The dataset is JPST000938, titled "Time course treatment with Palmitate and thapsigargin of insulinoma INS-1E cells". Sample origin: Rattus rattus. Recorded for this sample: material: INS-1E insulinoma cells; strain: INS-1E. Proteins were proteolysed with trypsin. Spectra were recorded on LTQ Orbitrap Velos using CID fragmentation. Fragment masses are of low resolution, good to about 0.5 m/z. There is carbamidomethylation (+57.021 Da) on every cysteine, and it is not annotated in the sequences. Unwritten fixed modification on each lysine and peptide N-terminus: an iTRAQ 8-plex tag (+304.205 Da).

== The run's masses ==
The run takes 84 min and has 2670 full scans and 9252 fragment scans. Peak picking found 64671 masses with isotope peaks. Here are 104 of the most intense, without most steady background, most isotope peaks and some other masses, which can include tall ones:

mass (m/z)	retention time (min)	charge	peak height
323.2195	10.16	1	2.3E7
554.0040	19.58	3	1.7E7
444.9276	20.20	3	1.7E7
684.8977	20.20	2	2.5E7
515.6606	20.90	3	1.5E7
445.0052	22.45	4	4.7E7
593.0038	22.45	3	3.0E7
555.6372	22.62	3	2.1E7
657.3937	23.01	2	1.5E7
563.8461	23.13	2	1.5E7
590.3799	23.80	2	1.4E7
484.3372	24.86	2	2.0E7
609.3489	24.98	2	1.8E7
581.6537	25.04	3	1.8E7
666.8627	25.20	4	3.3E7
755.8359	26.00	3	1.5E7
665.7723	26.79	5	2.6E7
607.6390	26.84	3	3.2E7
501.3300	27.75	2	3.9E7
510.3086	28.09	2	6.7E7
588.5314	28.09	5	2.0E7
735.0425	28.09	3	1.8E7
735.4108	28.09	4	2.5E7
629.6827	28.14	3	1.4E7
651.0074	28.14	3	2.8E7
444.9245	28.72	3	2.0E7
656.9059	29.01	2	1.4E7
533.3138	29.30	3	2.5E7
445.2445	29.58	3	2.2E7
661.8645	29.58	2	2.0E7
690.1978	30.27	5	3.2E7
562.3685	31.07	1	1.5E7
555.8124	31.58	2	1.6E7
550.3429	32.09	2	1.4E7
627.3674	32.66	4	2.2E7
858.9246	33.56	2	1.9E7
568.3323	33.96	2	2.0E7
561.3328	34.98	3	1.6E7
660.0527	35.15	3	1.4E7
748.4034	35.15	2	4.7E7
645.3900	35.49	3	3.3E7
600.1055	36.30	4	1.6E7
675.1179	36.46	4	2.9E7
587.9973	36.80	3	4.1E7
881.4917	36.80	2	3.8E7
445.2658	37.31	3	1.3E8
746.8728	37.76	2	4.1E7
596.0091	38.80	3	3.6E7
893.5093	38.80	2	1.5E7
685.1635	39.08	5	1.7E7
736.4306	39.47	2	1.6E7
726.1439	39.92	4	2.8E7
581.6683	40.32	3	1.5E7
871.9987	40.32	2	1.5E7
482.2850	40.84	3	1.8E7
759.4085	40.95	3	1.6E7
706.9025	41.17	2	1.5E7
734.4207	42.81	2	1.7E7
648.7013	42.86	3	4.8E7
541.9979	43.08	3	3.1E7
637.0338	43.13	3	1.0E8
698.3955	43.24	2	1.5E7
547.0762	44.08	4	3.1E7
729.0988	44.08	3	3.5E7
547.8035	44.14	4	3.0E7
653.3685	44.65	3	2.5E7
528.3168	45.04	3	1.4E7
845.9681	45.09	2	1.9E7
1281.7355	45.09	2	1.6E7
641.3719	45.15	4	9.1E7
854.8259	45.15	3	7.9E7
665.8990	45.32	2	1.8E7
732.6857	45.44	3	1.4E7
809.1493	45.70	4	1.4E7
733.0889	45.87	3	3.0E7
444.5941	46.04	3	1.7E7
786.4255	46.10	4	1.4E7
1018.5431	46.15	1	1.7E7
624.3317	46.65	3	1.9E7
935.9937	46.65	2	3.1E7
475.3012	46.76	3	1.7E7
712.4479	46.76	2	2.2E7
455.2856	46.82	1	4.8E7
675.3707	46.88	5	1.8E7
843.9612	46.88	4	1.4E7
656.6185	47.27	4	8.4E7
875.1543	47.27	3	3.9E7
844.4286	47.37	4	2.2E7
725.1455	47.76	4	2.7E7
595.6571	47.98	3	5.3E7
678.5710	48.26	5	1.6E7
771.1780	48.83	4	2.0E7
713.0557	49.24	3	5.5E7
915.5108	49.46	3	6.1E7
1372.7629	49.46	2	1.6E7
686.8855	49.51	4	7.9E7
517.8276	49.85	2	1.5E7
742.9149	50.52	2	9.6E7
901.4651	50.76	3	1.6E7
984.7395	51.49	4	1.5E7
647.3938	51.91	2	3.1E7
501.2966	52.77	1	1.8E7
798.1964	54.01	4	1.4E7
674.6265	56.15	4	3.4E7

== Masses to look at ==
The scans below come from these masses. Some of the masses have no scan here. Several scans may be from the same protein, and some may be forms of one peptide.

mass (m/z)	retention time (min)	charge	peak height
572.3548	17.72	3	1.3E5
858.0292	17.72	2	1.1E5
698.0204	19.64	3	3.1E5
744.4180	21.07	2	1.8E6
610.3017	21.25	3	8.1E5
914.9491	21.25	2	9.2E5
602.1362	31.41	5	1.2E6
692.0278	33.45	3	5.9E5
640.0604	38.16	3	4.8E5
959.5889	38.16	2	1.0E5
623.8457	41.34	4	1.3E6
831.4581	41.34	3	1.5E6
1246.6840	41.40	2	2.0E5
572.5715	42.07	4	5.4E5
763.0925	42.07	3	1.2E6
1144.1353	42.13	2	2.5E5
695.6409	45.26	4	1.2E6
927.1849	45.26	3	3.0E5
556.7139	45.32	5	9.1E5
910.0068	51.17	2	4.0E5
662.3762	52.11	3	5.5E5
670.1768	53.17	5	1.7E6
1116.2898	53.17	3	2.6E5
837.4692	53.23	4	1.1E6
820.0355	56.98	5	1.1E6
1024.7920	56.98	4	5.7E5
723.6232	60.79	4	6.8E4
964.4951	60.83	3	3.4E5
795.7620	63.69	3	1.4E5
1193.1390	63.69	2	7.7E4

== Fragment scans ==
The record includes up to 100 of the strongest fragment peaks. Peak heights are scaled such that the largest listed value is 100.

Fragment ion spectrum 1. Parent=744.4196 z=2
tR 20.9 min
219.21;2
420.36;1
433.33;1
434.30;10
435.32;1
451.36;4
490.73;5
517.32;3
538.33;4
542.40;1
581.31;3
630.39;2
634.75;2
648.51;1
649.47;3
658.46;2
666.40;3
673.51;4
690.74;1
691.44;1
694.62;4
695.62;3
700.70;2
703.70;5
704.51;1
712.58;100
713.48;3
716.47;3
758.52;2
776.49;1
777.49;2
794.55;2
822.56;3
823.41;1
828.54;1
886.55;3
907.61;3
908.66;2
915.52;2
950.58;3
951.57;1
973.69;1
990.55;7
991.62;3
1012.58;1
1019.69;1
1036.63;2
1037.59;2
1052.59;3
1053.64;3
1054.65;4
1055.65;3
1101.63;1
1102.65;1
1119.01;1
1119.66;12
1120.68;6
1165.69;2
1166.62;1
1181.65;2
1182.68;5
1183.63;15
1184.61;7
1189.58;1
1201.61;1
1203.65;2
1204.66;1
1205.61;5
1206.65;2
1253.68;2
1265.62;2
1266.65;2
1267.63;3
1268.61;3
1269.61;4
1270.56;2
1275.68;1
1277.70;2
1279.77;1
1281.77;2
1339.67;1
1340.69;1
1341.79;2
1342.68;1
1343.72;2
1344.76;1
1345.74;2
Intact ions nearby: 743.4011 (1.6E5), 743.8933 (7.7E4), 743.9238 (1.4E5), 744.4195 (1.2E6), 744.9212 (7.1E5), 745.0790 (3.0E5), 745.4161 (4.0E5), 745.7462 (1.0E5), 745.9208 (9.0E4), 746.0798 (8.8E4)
Suggested sequence: EM(+15.99)LQQSK
ID confidence: fairly confident, 90%
Labelled peaks:
434.30,b1
435.32,b1 iso1
451.36,y1
538.33,y2
581.31,b2
649.47,y3-NH3
794.55,y4
822.56,b4
823.41,b4 iso1
907.61,y5
908.66,y5 iso1
950.58,b5
951.57,b5 iso1
1054.65,y6
1055.65,y6 iso1

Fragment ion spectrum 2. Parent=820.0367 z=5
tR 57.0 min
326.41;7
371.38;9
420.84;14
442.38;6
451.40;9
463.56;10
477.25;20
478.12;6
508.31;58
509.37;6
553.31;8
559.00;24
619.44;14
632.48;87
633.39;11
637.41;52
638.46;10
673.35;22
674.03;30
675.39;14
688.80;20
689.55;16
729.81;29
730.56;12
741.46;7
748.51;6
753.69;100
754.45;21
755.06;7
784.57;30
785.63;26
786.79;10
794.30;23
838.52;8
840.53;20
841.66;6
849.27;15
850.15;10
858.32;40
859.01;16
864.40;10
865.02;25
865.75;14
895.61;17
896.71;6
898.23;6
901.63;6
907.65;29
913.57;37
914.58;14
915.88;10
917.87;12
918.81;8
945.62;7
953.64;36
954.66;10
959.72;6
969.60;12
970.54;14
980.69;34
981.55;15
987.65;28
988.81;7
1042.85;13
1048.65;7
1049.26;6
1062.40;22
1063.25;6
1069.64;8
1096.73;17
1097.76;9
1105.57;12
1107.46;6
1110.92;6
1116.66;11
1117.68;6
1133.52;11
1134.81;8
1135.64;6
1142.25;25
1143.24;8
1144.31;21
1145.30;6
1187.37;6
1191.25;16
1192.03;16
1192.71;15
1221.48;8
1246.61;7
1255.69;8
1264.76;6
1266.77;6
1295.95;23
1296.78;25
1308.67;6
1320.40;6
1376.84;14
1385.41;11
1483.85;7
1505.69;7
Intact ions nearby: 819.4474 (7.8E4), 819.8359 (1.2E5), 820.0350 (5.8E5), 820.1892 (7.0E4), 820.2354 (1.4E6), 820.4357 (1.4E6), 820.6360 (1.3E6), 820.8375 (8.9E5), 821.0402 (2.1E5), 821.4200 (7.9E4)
Suggested sequence: HGLEVIYM(+15.99)IEPIDEYCVQQLKEFEGK
ID confidence: confident, 99%
Labelled peaks:
371.38,b4 2+
420.84,b5 2+
442.38,b1
451.40,y1
477.25,b6 2+
508.31,y2
509.37,y2 iso1
559.00,b7 2+
619.44,y3-H2O
632.48,b8 2+
637.41,y3
638.46,y3 iso1
741.46,b4
753.69,b10 2+
784.57,y4
840.53,b5
841.66,b5 iso1
858.32,y9 2+ or b12 2+
913.57,y5
914.58,y5 iso1
953.64,b6
954.66,b6 iso1
980.69,b14 2+
987.65,y11 2+
1116.66,b7
1117.68,b7 iso1
1142.25,b16 2+
1191.25,y14 2+
1255.69,b18 2+
1376.84,b9

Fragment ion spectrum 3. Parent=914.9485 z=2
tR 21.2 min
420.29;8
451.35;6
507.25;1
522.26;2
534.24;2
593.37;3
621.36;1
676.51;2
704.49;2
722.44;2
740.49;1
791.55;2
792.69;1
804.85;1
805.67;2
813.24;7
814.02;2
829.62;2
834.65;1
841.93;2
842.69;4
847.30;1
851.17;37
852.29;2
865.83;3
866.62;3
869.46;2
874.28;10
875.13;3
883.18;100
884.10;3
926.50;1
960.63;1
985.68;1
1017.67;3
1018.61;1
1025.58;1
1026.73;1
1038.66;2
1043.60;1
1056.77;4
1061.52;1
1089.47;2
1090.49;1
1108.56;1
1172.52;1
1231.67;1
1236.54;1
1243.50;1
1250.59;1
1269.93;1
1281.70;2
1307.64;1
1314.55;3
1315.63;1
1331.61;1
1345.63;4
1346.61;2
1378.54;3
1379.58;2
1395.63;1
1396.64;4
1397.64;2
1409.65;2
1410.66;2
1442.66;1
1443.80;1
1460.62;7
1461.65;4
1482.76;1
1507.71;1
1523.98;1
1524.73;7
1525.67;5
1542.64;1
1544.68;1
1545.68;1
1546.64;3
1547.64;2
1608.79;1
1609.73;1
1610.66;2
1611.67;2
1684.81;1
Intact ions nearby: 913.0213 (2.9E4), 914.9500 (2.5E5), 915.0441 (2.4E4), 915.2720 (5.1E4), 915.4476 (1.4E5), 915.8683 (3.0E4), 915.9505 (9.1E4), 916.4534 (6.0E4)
Suggested sequence: DNSTM(+15.99)GYM(+15.99)AAK
ID confidence: confident, 99%
Labelled peaks:
420.29,b1
451.35,y1
522.26,y2
534.24,b2
851.17,b5-H2O
1089.47,b7
1378.54,b10
1379.58,b10 iso1
1409.65,y10
1410.66,y10 iso1

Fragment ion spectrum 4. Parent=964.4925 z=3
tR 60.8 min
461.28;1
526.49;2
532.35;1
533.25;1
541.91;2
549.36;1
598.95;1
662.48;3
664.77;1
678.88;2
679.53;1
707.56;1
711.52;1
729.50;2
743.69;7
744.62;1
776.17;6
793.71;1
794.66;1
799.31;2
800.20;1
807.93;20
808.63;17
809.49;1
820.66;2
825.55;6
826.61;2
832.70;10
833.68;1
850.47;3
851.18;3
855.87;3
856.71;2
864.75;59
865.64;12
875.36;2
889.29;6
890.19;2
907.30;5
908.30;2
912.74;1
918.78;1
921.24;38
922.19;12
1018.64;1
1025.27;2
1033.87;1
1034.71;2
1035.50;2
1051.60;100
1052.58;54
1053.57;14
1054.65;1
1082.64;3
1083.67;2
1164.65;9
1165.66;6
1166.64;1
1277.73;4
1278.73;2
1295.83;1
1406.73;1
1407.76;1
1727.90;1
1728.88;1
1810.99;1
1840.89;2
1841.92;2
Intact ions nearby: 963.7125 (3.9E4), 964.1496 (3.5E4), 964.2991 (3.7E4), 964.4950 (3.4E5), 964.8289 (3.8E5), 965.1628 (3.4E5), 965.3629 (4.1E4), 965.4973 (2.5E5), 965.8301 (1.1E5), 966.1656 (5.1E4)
Suggested sequence: RVFIM(+15.99)DNCEELIPEYLNFIR
ID confidence: confident, 99%
Labelled peaks:
526.49,y8 2+
541.91,b6 2+
662.48,y5
743.69,b9 2+
807.93,b10 2+
825.55,y6
826.61,y6 iso1
864.75,b11 2+
921.24,b12 2+
1051.60,y8
1052.58,y8 iso1
1082.64,b6
1083.67,b6 iso1
1164.65,y9
1165.66,y9 iso1
1277.73,y10
1278.73,y10 iso1
1727.90,b11
1728.88,b11 iso1

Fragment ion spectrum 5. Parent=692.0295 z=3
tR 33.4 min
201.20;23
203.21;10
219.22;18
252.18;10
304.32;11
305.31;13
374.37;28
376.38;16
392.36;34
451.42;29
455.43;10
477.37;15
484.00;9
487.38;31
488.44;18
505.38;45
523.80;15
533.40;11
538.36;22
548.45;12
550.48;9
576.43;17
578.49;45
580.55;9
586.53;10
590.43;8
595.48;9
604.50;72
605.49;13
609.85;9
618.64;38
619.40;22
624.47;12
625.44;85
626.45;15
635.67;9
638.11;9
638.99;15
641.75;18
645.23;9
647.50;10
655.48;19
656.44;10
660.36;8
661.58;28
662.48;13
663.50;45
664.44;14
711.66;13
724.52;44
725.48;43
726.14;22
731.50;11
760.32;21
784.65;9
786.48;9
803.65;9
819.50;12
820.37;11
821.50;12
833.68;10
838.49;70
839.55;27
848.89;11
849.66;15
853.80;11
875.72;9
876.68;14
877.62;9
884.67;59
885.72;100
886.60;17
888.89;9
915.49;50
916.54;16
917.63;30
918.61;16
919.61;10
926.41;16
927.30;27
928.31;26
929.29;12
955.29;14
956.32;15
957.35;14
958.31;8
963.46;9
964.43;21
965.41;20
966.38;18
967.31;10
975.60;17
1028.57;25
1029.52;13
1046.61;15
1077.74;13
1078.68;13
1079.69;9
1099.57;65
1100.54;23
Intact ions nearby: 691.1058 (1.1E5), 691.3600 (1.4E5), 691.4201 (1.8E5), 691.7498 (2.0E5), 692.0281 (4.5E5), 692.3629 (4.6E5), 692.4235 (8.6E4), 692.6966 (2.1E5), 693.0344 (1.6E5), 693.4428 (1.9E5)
Suggested sequence: SYCAEIAHNVSSK
ID confidence: confident, 99%
Labelled peaks:
392.36,b1
451.42,y1
523.80,y7 2+
538.36,y2
550.48,b7 2+
580.55,y8 2+
618.64,b8 2+
625.44,y3
626.45,y3 iso1
724.52,y4
786.48,b4
821.50,y5-NH3
838.49,y5
839.55,y5 iso1
915.49,b5
916.54,b5 iso1
975.60,y6
1028.57,b6
1029.52,b6 iso1
1046.61,y7
1099.57,b7
1100.54,b7 iso1

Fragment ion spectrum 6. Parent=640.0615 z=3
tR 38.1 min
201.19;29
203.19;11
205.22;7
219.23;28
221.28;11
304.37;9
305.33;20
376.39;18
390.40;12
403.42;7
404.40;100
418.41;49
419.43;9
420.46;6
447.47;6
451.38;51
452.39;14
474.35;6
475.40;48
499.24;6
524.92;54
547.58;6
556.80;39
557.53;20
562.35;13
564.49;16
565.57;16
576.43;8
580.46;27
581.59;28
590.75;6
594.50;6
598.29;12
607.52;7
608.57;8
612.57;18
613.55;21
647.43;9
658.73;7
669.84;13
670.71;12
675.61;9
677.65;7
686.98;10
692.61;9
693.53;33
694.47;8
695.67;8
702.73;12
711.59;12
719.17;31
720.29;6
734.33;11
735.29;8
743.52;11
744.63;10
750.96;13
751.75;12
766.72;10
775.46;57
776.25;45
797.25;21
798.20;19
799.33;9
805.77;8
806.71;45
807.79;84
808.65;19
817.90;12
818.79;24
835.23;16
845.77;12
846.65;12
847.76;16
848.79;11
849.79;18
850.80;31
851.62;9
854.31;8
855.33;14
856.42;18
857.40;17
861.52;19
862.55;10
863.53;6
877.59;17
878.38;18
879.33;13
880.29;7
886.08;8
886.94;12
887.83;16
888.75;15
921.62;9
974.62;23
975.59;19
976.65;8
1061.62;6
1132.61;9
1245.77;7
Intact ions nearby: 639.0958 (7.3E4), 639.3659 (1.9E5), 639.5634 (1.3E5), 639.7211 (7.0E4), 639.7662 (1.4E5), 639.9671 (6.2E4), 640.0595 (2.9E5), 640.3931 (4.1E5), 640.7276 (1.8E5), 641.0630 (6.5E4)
Suggested sequence: IM(+15.99)KDILEK
ID confidence: confident, 98%
Labelled peaks:
390.40,a1
418.41,b1
419.43,b1 iso1
451.38,y1
452.39,y1 iso1
556.80,b4 2+
580.46,y2
613.55,b5 2+
677.65,y6 2+
693.53,y3
694.47,y3 iso1
750.96,y7 2+
806.71,y4
921.62,y5

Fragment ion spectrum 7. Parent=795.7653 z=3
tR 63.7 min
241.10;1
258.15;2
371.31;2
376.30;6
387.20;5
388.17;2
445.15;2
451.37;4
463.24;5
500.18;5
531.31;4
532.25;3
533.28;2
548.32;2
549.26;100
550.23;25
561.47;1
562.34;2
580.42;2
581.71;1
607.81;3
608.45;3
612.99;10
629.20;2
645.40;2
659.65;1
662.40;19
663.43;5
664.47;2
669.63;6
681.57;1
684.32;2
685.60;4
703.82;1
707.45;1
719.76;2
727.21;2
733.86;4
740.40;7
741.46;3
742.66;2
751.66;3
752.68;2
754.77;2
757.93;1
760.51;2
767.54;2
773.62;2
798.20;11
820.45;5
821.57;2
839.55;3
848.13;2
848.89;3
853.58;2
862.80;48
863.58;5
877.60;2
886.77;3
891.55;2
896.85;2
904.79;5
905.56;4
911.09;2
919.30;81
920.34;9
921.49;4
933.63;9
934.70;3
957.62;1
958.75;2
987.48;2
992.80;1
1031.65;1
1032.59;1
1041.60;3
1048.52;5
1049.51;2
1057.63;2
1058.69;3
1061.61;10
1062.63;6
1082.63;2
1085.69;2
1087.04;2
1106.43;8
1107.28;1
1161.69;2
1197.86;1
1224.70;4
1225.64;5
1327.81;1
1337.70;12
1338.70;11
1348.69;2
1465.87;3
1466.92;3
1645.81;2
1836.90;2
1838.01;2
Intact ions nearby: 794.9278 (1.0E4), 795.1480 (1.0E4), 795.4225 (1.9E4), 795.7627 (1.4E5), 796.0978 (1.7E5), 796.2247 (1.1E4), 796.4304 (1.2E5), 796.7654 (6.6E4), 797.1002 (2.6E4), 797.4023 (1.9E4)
Suggested sequence: ASPFLLQYIQEEIPNYR
ID confidence: confident, 99%
Labelled peaks:
376.30,b1
463.24,b2
549.26,y4
550.23,y4 iso1
612.99,b8 2+
662.40,y5
663.43,y5 iso1
798.20,b11 2+
820.45,b5
821.57,b5 iso1
853.58,b12-H2O 2+
862.80,b12 2+
919.30,b13 2+
933.63,b6
934.70,b6 iso1
1048.52,y8
1049.51,y8 iso1
1061.61,b7
1062.63,b7 iso1
1224.70,b8
1337.70,b9
1338.70,b9 iso1
1465.87,b10
1466.92,b10 iso1
1836.90,b13
1838.01,b13 iso1

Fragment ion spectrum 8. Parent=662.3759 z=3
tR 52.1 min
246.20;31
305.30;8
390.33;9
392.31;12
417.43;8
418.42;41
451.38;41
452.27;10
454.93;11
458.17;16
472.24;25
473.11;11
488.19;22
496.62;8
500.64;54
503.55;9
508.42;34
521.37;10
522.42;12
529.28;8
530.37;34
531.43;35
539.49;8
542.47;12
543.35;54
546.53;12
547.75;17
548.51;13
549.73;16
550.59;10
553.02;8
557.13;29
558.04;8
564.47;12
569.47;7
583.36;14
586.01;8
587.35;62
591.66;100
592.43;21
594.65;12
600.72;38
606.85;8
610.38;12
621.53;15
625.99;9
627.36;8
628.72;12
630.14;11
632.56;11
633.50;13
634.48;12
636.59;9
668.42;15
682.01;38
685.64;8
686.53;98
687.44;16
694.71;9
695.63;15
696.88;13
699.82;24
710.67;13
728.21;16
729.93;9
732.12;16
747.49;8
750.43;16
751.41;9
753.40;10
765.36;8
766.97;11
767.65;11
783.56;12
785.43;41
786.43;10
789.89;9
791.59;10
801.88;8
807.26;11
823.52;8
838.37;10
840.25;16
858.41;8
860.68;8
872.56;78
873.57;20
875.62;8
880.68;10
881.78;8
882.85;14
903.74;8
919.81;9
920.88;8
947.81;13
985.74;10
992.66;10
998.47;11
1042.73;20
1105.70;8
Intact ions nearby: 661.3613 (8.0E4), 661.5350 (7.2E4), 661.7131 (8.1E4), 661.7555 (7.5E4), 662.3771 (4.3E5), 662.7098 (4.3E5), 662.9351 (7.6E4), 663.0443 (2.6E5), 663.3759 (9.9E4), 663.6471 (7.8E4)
Suggested sequence: LLHDCGLSVVVLEAR
ID confidence: confident, 99%
Labelled peaks:
246.20,y2
390.33,a1
392.31,b4 2+
418.42,b1
488.19,y4
531.43,b2
569.47,y5-H2O
587.35,y5
600.72,b8 2+
668.42,b3 or y6-H2O
686.53,y6
687.44,y6 iso1
728.21,y13 2+
783.56,b4
785.43,y7
786.43,y7 iso1
872.56,y8
873.57,y8 iso1
985.74,y9
1042.73,y10

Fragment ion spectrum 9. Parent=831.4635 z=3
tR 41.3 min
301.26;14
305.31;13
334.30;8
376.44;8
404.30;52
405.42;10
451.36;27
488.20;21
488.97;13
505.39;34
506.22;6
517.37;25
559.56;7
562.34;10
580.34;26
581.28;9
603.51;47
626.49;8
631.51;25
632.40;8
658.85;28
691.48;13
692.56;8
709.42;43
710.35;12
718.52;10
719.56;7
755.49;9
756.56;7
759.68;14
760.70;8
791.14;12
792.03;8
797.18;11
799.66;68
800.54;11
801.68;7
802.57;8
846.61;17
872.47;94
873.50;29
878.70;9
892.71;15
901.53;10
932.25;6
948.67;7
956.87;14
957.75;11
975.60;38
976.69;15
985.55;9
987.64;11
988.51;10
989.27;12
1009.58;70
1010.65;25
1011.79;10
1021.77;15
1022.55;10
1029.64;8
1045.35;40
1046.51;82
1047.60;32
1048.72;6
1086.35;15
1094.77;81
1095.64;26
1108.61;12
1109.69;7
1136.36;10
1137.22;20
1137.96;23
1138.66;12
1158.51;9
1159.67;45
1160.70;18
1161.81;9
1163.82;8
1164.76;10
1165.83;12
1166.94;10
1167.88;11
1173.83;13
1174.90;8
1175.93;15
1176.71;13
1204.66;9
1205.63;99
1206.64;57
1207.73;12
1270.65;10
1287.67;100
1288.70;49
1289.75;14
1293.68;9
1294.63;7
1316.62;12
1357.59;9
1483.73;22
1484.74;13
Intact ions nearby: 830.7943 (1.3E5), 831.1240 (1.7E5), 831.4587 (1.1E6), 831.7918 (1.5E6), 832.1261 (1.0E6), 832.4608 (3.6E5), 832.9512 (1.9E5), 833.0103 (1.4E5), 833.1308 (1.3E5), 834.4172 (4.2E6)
Suggested sequence: VLNSQEALQPVHYEEK
ID confidence: fairly confident, 90%
Labelled peaks:
404.30,b1
405.42,b1 iso1
451.36,y1
505.39,y5 2+
517.37,b2
562.34,y2-H2O
580.34,y2
581.28,y2 iso1
603.51,a3 or y7 2+
631.51,b3
632.40,b3 iso1
709.42,y3
710.35,y3 iso1
718.52,b4
759.68,y10 2+
846.61,b5
872.47,y4
873.50,y4 iso1
892.71,b13 2+
975.60,b6
976.69,b6 iso1
1009.58,y5
1010.65,y5 iso1
1021.77,b15 2+
1045.35,y15 2+
1046.51,b7
1047.60,b7 iso1
1108.61,y6
1109.69,y6 iso1
1159.67,b8
1160.70,b8 iso1
1205.63,y7
1206.64,y7 iso1
1287.67,b9
1288.70,b9 iso1

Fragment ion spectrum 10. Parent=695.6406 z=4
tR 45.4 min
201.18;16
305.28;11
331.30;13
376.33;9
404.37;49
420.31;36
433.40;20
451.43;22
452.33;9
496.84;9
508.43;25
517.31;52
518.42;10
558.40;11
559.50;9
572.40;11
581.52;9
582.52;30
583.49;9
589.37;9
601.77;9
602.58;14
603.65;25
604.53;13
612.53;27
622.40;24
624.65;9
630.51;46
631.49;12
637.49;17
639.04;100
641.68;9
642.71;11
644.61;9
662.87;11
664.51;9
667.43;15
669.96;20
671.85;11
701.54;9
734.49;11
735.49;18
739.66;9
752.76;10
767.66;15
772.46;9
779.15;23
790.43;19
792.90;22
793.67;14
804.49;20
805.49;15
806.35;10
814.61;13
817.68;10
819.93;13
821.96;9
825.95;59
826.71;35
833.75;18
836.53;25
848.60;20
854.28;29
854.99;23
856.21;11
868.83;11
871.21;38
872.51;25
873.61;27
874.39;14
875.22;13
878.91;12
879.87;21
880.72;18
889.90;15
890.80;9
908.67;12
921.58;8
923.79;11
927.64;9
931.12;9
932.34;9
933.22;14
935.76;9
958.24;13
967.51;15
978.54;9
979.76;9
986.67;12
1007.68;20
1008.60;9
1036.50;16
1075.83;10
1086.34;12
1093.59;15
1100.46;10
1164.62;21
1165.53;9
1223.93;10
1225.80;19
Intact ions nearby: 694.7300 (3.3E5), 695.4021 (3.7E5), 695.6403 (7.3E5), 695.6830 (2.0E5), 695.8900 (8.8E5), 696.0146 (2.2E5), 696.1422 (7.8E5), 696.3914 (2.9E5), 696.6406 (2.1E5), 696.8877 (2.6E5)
Suggested sequence: VILHLKEDQTEYLEERR
ID confidence: confident, 99%
Labelled peaks:
331.30,y2
376.33,a1
404.37,b1
517.31,b2
518.42,b2 iso1
589.37,y4
602.58,a3
612.53,y9 2+ or b3-H2O
630.51,b3
631.49,b3 iso1
639.04,b11 3+
669.96,y10 2+
734.49,y11 2+
767.66,b4
779.15,b8 2+
958.24,b11 2+
1075.83,y14 2+

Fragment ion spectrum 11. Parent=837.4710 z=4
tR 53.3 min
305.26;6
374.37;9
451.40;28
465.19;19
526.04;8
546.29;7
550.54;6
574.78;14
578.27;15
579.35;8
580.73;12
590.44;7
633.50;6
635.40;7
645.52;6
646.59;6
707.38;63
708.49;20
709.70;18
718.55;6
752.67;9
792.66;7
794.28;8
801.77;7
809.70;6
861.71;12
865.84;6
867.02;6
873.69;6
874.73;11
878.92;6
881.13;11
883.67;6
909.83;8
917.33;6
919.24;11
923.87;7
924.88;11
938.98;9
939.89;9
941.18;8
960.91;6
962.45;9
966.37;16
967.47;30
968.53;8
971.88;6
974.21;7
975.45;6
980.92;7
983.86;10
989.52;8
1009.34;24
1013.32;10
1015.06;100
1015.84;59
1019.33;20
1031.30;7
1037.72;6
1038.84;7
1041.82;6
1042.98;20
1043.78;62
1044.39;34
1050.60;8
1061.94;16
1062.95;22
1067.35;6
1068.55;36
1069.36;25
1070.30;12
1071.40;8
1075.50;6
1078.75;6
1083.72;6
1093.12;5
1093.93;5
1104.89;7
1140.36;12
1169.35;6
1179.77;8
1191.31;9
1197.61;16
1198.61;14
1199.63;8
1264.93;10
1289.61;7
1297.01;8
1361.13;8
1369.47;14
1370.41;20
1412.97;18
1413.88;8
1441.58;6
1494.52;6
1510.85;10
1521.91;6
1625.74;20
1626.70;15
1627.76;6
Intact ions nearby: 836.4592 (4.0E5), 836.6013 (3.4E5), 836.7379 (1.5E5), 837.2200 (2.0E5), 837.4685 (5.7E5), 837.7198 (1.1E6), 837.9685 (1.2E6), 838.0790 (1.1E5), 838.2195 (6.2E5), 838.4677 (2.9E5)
Suggested sequence: CLELFTELAEDKENYKK
ID confidence: confident, 99%
Labelled peaks:
451.40,y1
465.19,b1
578.27,b2
645.52,y5 2+
707.38,b3
708.49,b3 iso1
794.28,y12 3+
861.71,y6 2+
881.13,y14 3+
883.67,y2
919.24,y7 2+
966.37,b16 3+
967.47,b5
968.53,b5 iso1
983.86,y8 2+
1019.33,y9 2+
1050.60,b6-H2O
1068.55,b6
1069.36,b6 iso1
1140.36,y11 2+
1197.61,b7
1198.61,b7 iso1
1289.61,y5
1510.85,b10
1625.74,b11
1626.70,b11 iso1

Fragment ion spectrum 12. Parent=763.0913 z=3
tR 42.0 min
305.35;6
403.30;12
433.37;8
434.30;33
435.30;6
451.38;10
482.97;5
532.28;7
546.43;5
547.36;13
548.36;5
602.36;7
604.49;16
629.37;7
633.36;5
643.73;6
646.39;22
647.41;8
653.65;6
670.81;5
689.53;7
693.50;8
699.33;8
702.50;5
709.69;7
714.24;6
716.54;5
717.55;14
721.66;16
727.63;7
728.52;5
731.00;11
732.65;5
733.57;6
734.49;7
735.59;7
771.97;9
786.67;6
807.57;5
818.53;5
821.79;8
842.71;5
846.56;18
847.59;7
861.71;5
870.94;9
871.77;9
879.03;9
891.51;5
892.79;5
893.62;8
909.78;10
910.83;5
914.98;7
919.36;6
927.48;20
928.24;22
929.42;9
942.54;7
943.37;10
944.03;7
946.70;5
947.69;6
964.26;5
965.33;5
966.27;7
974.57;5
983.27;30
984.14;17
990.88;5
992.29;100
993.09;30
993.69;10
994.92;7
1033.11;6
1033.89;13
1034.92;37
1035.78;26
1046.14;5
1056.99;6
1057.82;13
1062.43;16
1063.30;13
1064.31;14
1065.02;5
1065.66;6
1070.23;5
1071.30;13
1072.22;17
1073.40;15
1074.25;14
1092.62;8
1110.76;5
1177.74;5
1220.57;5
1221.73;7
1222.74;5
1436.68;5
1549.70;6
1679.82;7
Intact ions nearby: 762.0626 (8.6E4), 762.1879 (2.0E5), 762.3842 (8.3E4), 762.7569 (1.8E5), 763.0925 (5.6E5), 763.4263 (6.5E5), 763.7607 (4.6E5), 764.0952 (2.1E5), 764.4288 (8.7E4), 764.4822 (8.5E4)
Suggested sequence: ELGLETYKVNEVER
ID confidence: confident, 99%
Labelled peaks:
403.30,y3
434.30,b1
435.30,b1 iso1
532.28,y4
547.36,b2
548.36,b2 iso1
604.49,b3
629.37,y5-NH3
646.39,y5
647.41,y5 iso1
689.53,a4
717.55,b4
721.66,y9 2+
771.97,b8 2+
818.53,a5
821.79,b9 2+
842.71,y11 2+
846.56,b5
847.59,b5 iso1
870.94,y12 2+
927.48,y13 2+
943.37,b11 2+
947.69,b6
992.29,b12 2+
1092.62,b7-H2O
1110.76,b7
1177.74,y7

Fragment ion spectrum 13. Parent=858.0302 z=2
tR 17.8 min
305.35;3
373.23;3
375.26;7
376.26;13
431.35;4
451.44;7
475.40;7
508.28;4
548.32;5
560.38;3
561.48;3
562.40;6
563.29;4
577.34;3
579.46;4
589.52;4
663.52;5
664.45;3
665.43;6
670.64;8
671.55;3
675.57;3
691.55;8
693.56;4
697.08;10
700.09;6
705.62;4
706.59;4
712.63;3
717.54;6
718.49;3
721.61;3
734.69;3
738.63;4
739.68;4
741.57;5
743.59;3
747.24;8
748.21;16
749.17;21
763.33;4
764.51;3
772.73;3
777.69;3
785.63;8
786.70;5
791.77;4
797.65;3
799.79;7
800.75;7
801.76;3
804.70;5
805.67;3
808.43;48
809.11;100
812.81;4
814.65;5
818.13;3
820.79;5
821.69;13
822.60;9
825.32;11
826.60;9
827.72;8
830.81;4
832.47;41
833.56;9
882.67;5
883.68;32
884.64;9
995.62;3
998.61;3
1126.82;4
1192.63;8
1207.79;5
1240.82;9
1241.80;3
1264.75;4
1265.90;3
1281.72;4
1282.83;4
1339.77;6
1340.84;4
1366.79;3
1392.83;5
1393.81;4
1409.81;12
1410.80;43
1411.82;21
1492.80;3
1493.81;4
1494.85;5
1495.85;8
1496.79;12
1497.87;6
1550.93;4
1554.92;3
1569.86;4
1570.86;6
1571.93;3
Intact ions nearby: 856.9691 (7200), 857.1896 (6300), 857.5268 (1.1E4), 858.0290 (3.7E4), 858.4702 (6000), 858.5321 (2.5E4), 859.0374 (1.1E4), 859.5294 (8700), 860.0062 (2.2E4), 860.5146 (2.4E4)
Suggested sequence: AVNQDKK
ID confidence: fairly confident, 90%
Labelled peaks:
376.26,b1
451.44,y1
475.40,b2
589.52,b3
670.64,y6 2+
717.54,b4
718.49,b4 iso1
832.47,b5
833.56,b5 iso1
883.68,y2
884.64,y2 iso1
998.61,y3
1126.82,y4
1240.82,y5
1241.80,y5 iso1
1264.75,b6
1265.90,b6 iso1
1339.77,y6
1340.84,y6 iso1

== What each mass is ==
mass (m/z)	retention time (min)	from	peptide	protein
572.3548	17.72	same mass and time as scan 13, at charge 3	AVNQDKK	Atp2a2 (or a close relative)
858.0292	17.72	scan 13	AVNQDKK	Atp2a2 (or a close relative)
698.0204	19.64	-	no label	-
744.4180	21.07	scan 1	EM(+15.99)LQQSK	Hsp90aa1 (or a close relative)
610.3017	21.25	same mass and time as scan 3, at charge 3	DNSTM(+15.99)GYM(+15.99)AAK	Hsp90aa1
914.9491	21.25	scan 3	DNSTM(+15.99)GYM(+15.99)AAK	Hsp90aa1
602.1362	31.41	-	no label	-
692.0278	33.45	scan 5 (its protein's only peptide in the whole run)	SYCAEIAHNVSSK	Rpl32 (rests on one peptide)
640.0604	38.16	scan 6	IM(+15.99)KDILEK	Hsp90aa1
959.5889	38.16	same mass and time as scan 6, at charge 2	IM(+15.99)KDILEK	Hsp90aa1
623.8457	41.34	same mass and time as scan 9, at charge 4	VLNSQEALQPVHYEEK	Maob
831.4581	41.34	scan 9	VLNSQEALQPVHYEEK	Maob
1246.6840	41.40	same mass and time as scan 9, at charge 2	VLNSQEALQPVHYEEK	Maob
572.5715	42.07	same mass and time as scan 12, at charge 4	ELGLETYKVNEVER	Maob
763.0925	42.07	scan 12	ELGLETYKVNEVER	Maob
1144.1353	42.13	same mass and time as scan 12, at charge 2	ELGLETYKVNEVER	Maob
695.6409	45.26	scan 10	VILHLKEDQTEYLEERR	Hsp90aa1 (or a close relative)
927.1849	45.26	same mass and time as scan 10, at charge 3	VILHLKEDQTEYLEERR	Hsp90aa1 (or a close relative)
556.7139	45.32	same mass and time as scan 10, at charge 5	VILHLKEDQTEYLEERR	Hsp90aa1 (or a close relative)
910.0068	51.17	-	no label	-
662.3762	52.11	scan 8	LLHDCGLSVVVLEAR	Maob
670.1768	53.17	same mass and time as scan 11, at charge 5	CLELFTELAEDKENYKK	Hsp90aa1
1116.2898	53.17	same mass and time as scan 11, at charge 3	CLELFTELAEDKENYKK	Hsp90aa1
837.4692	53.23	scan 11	CLELFTELAEDKENYKK	Hsp90aa1
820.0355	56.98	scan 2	HGLEVIYM(+15.99)IEPIDEYCVQQLKEFEGK	Hsp90aa1
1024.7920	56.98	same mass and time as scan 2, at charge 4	HGLEVIYM(+15.99)IEPIDEYCVQQLKEFEGK	Hsp90aa1
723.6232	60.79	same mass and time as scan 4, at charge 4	RVFIM(+15.99)DNCEELIPEYLNFIR	Hsp90aa1
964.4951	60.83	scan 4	RVFIM(+15.99)DNCEELIPEYLNFIR	Hsp90aa1
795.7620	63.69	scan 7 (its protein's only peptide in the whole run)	ASPFLLQYIQEEIPNYR	Prpsap1 (rests on one peptide)
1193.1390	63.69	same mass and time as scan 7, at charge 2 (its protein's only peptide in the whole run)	ASPFLLQYIQEEIPNYR	Prpsap1 (rests on one peptide)

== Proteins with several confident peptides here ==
- Scans 1, 2, 3, 4, 6, 10 and 11: 7 peptides of Heat shock protein HSP 90-alpha (Hsp90aa1, P82995, Rattus norvegicus). These scans cover residues 186-202, 368-387, 402-408, 421-437, 515-540, 575-582 and 622-632 of its 733 residues. 2 of the peptides could also come from a close relative.
- Scans 8, 9 and 12: 3 peptides of Amine oxidase [flavin-containing] B (Maob, P19643, Rattus norvegicus). These scans cover residues 22-36, 74-87 and 371-386 of its 520 residues.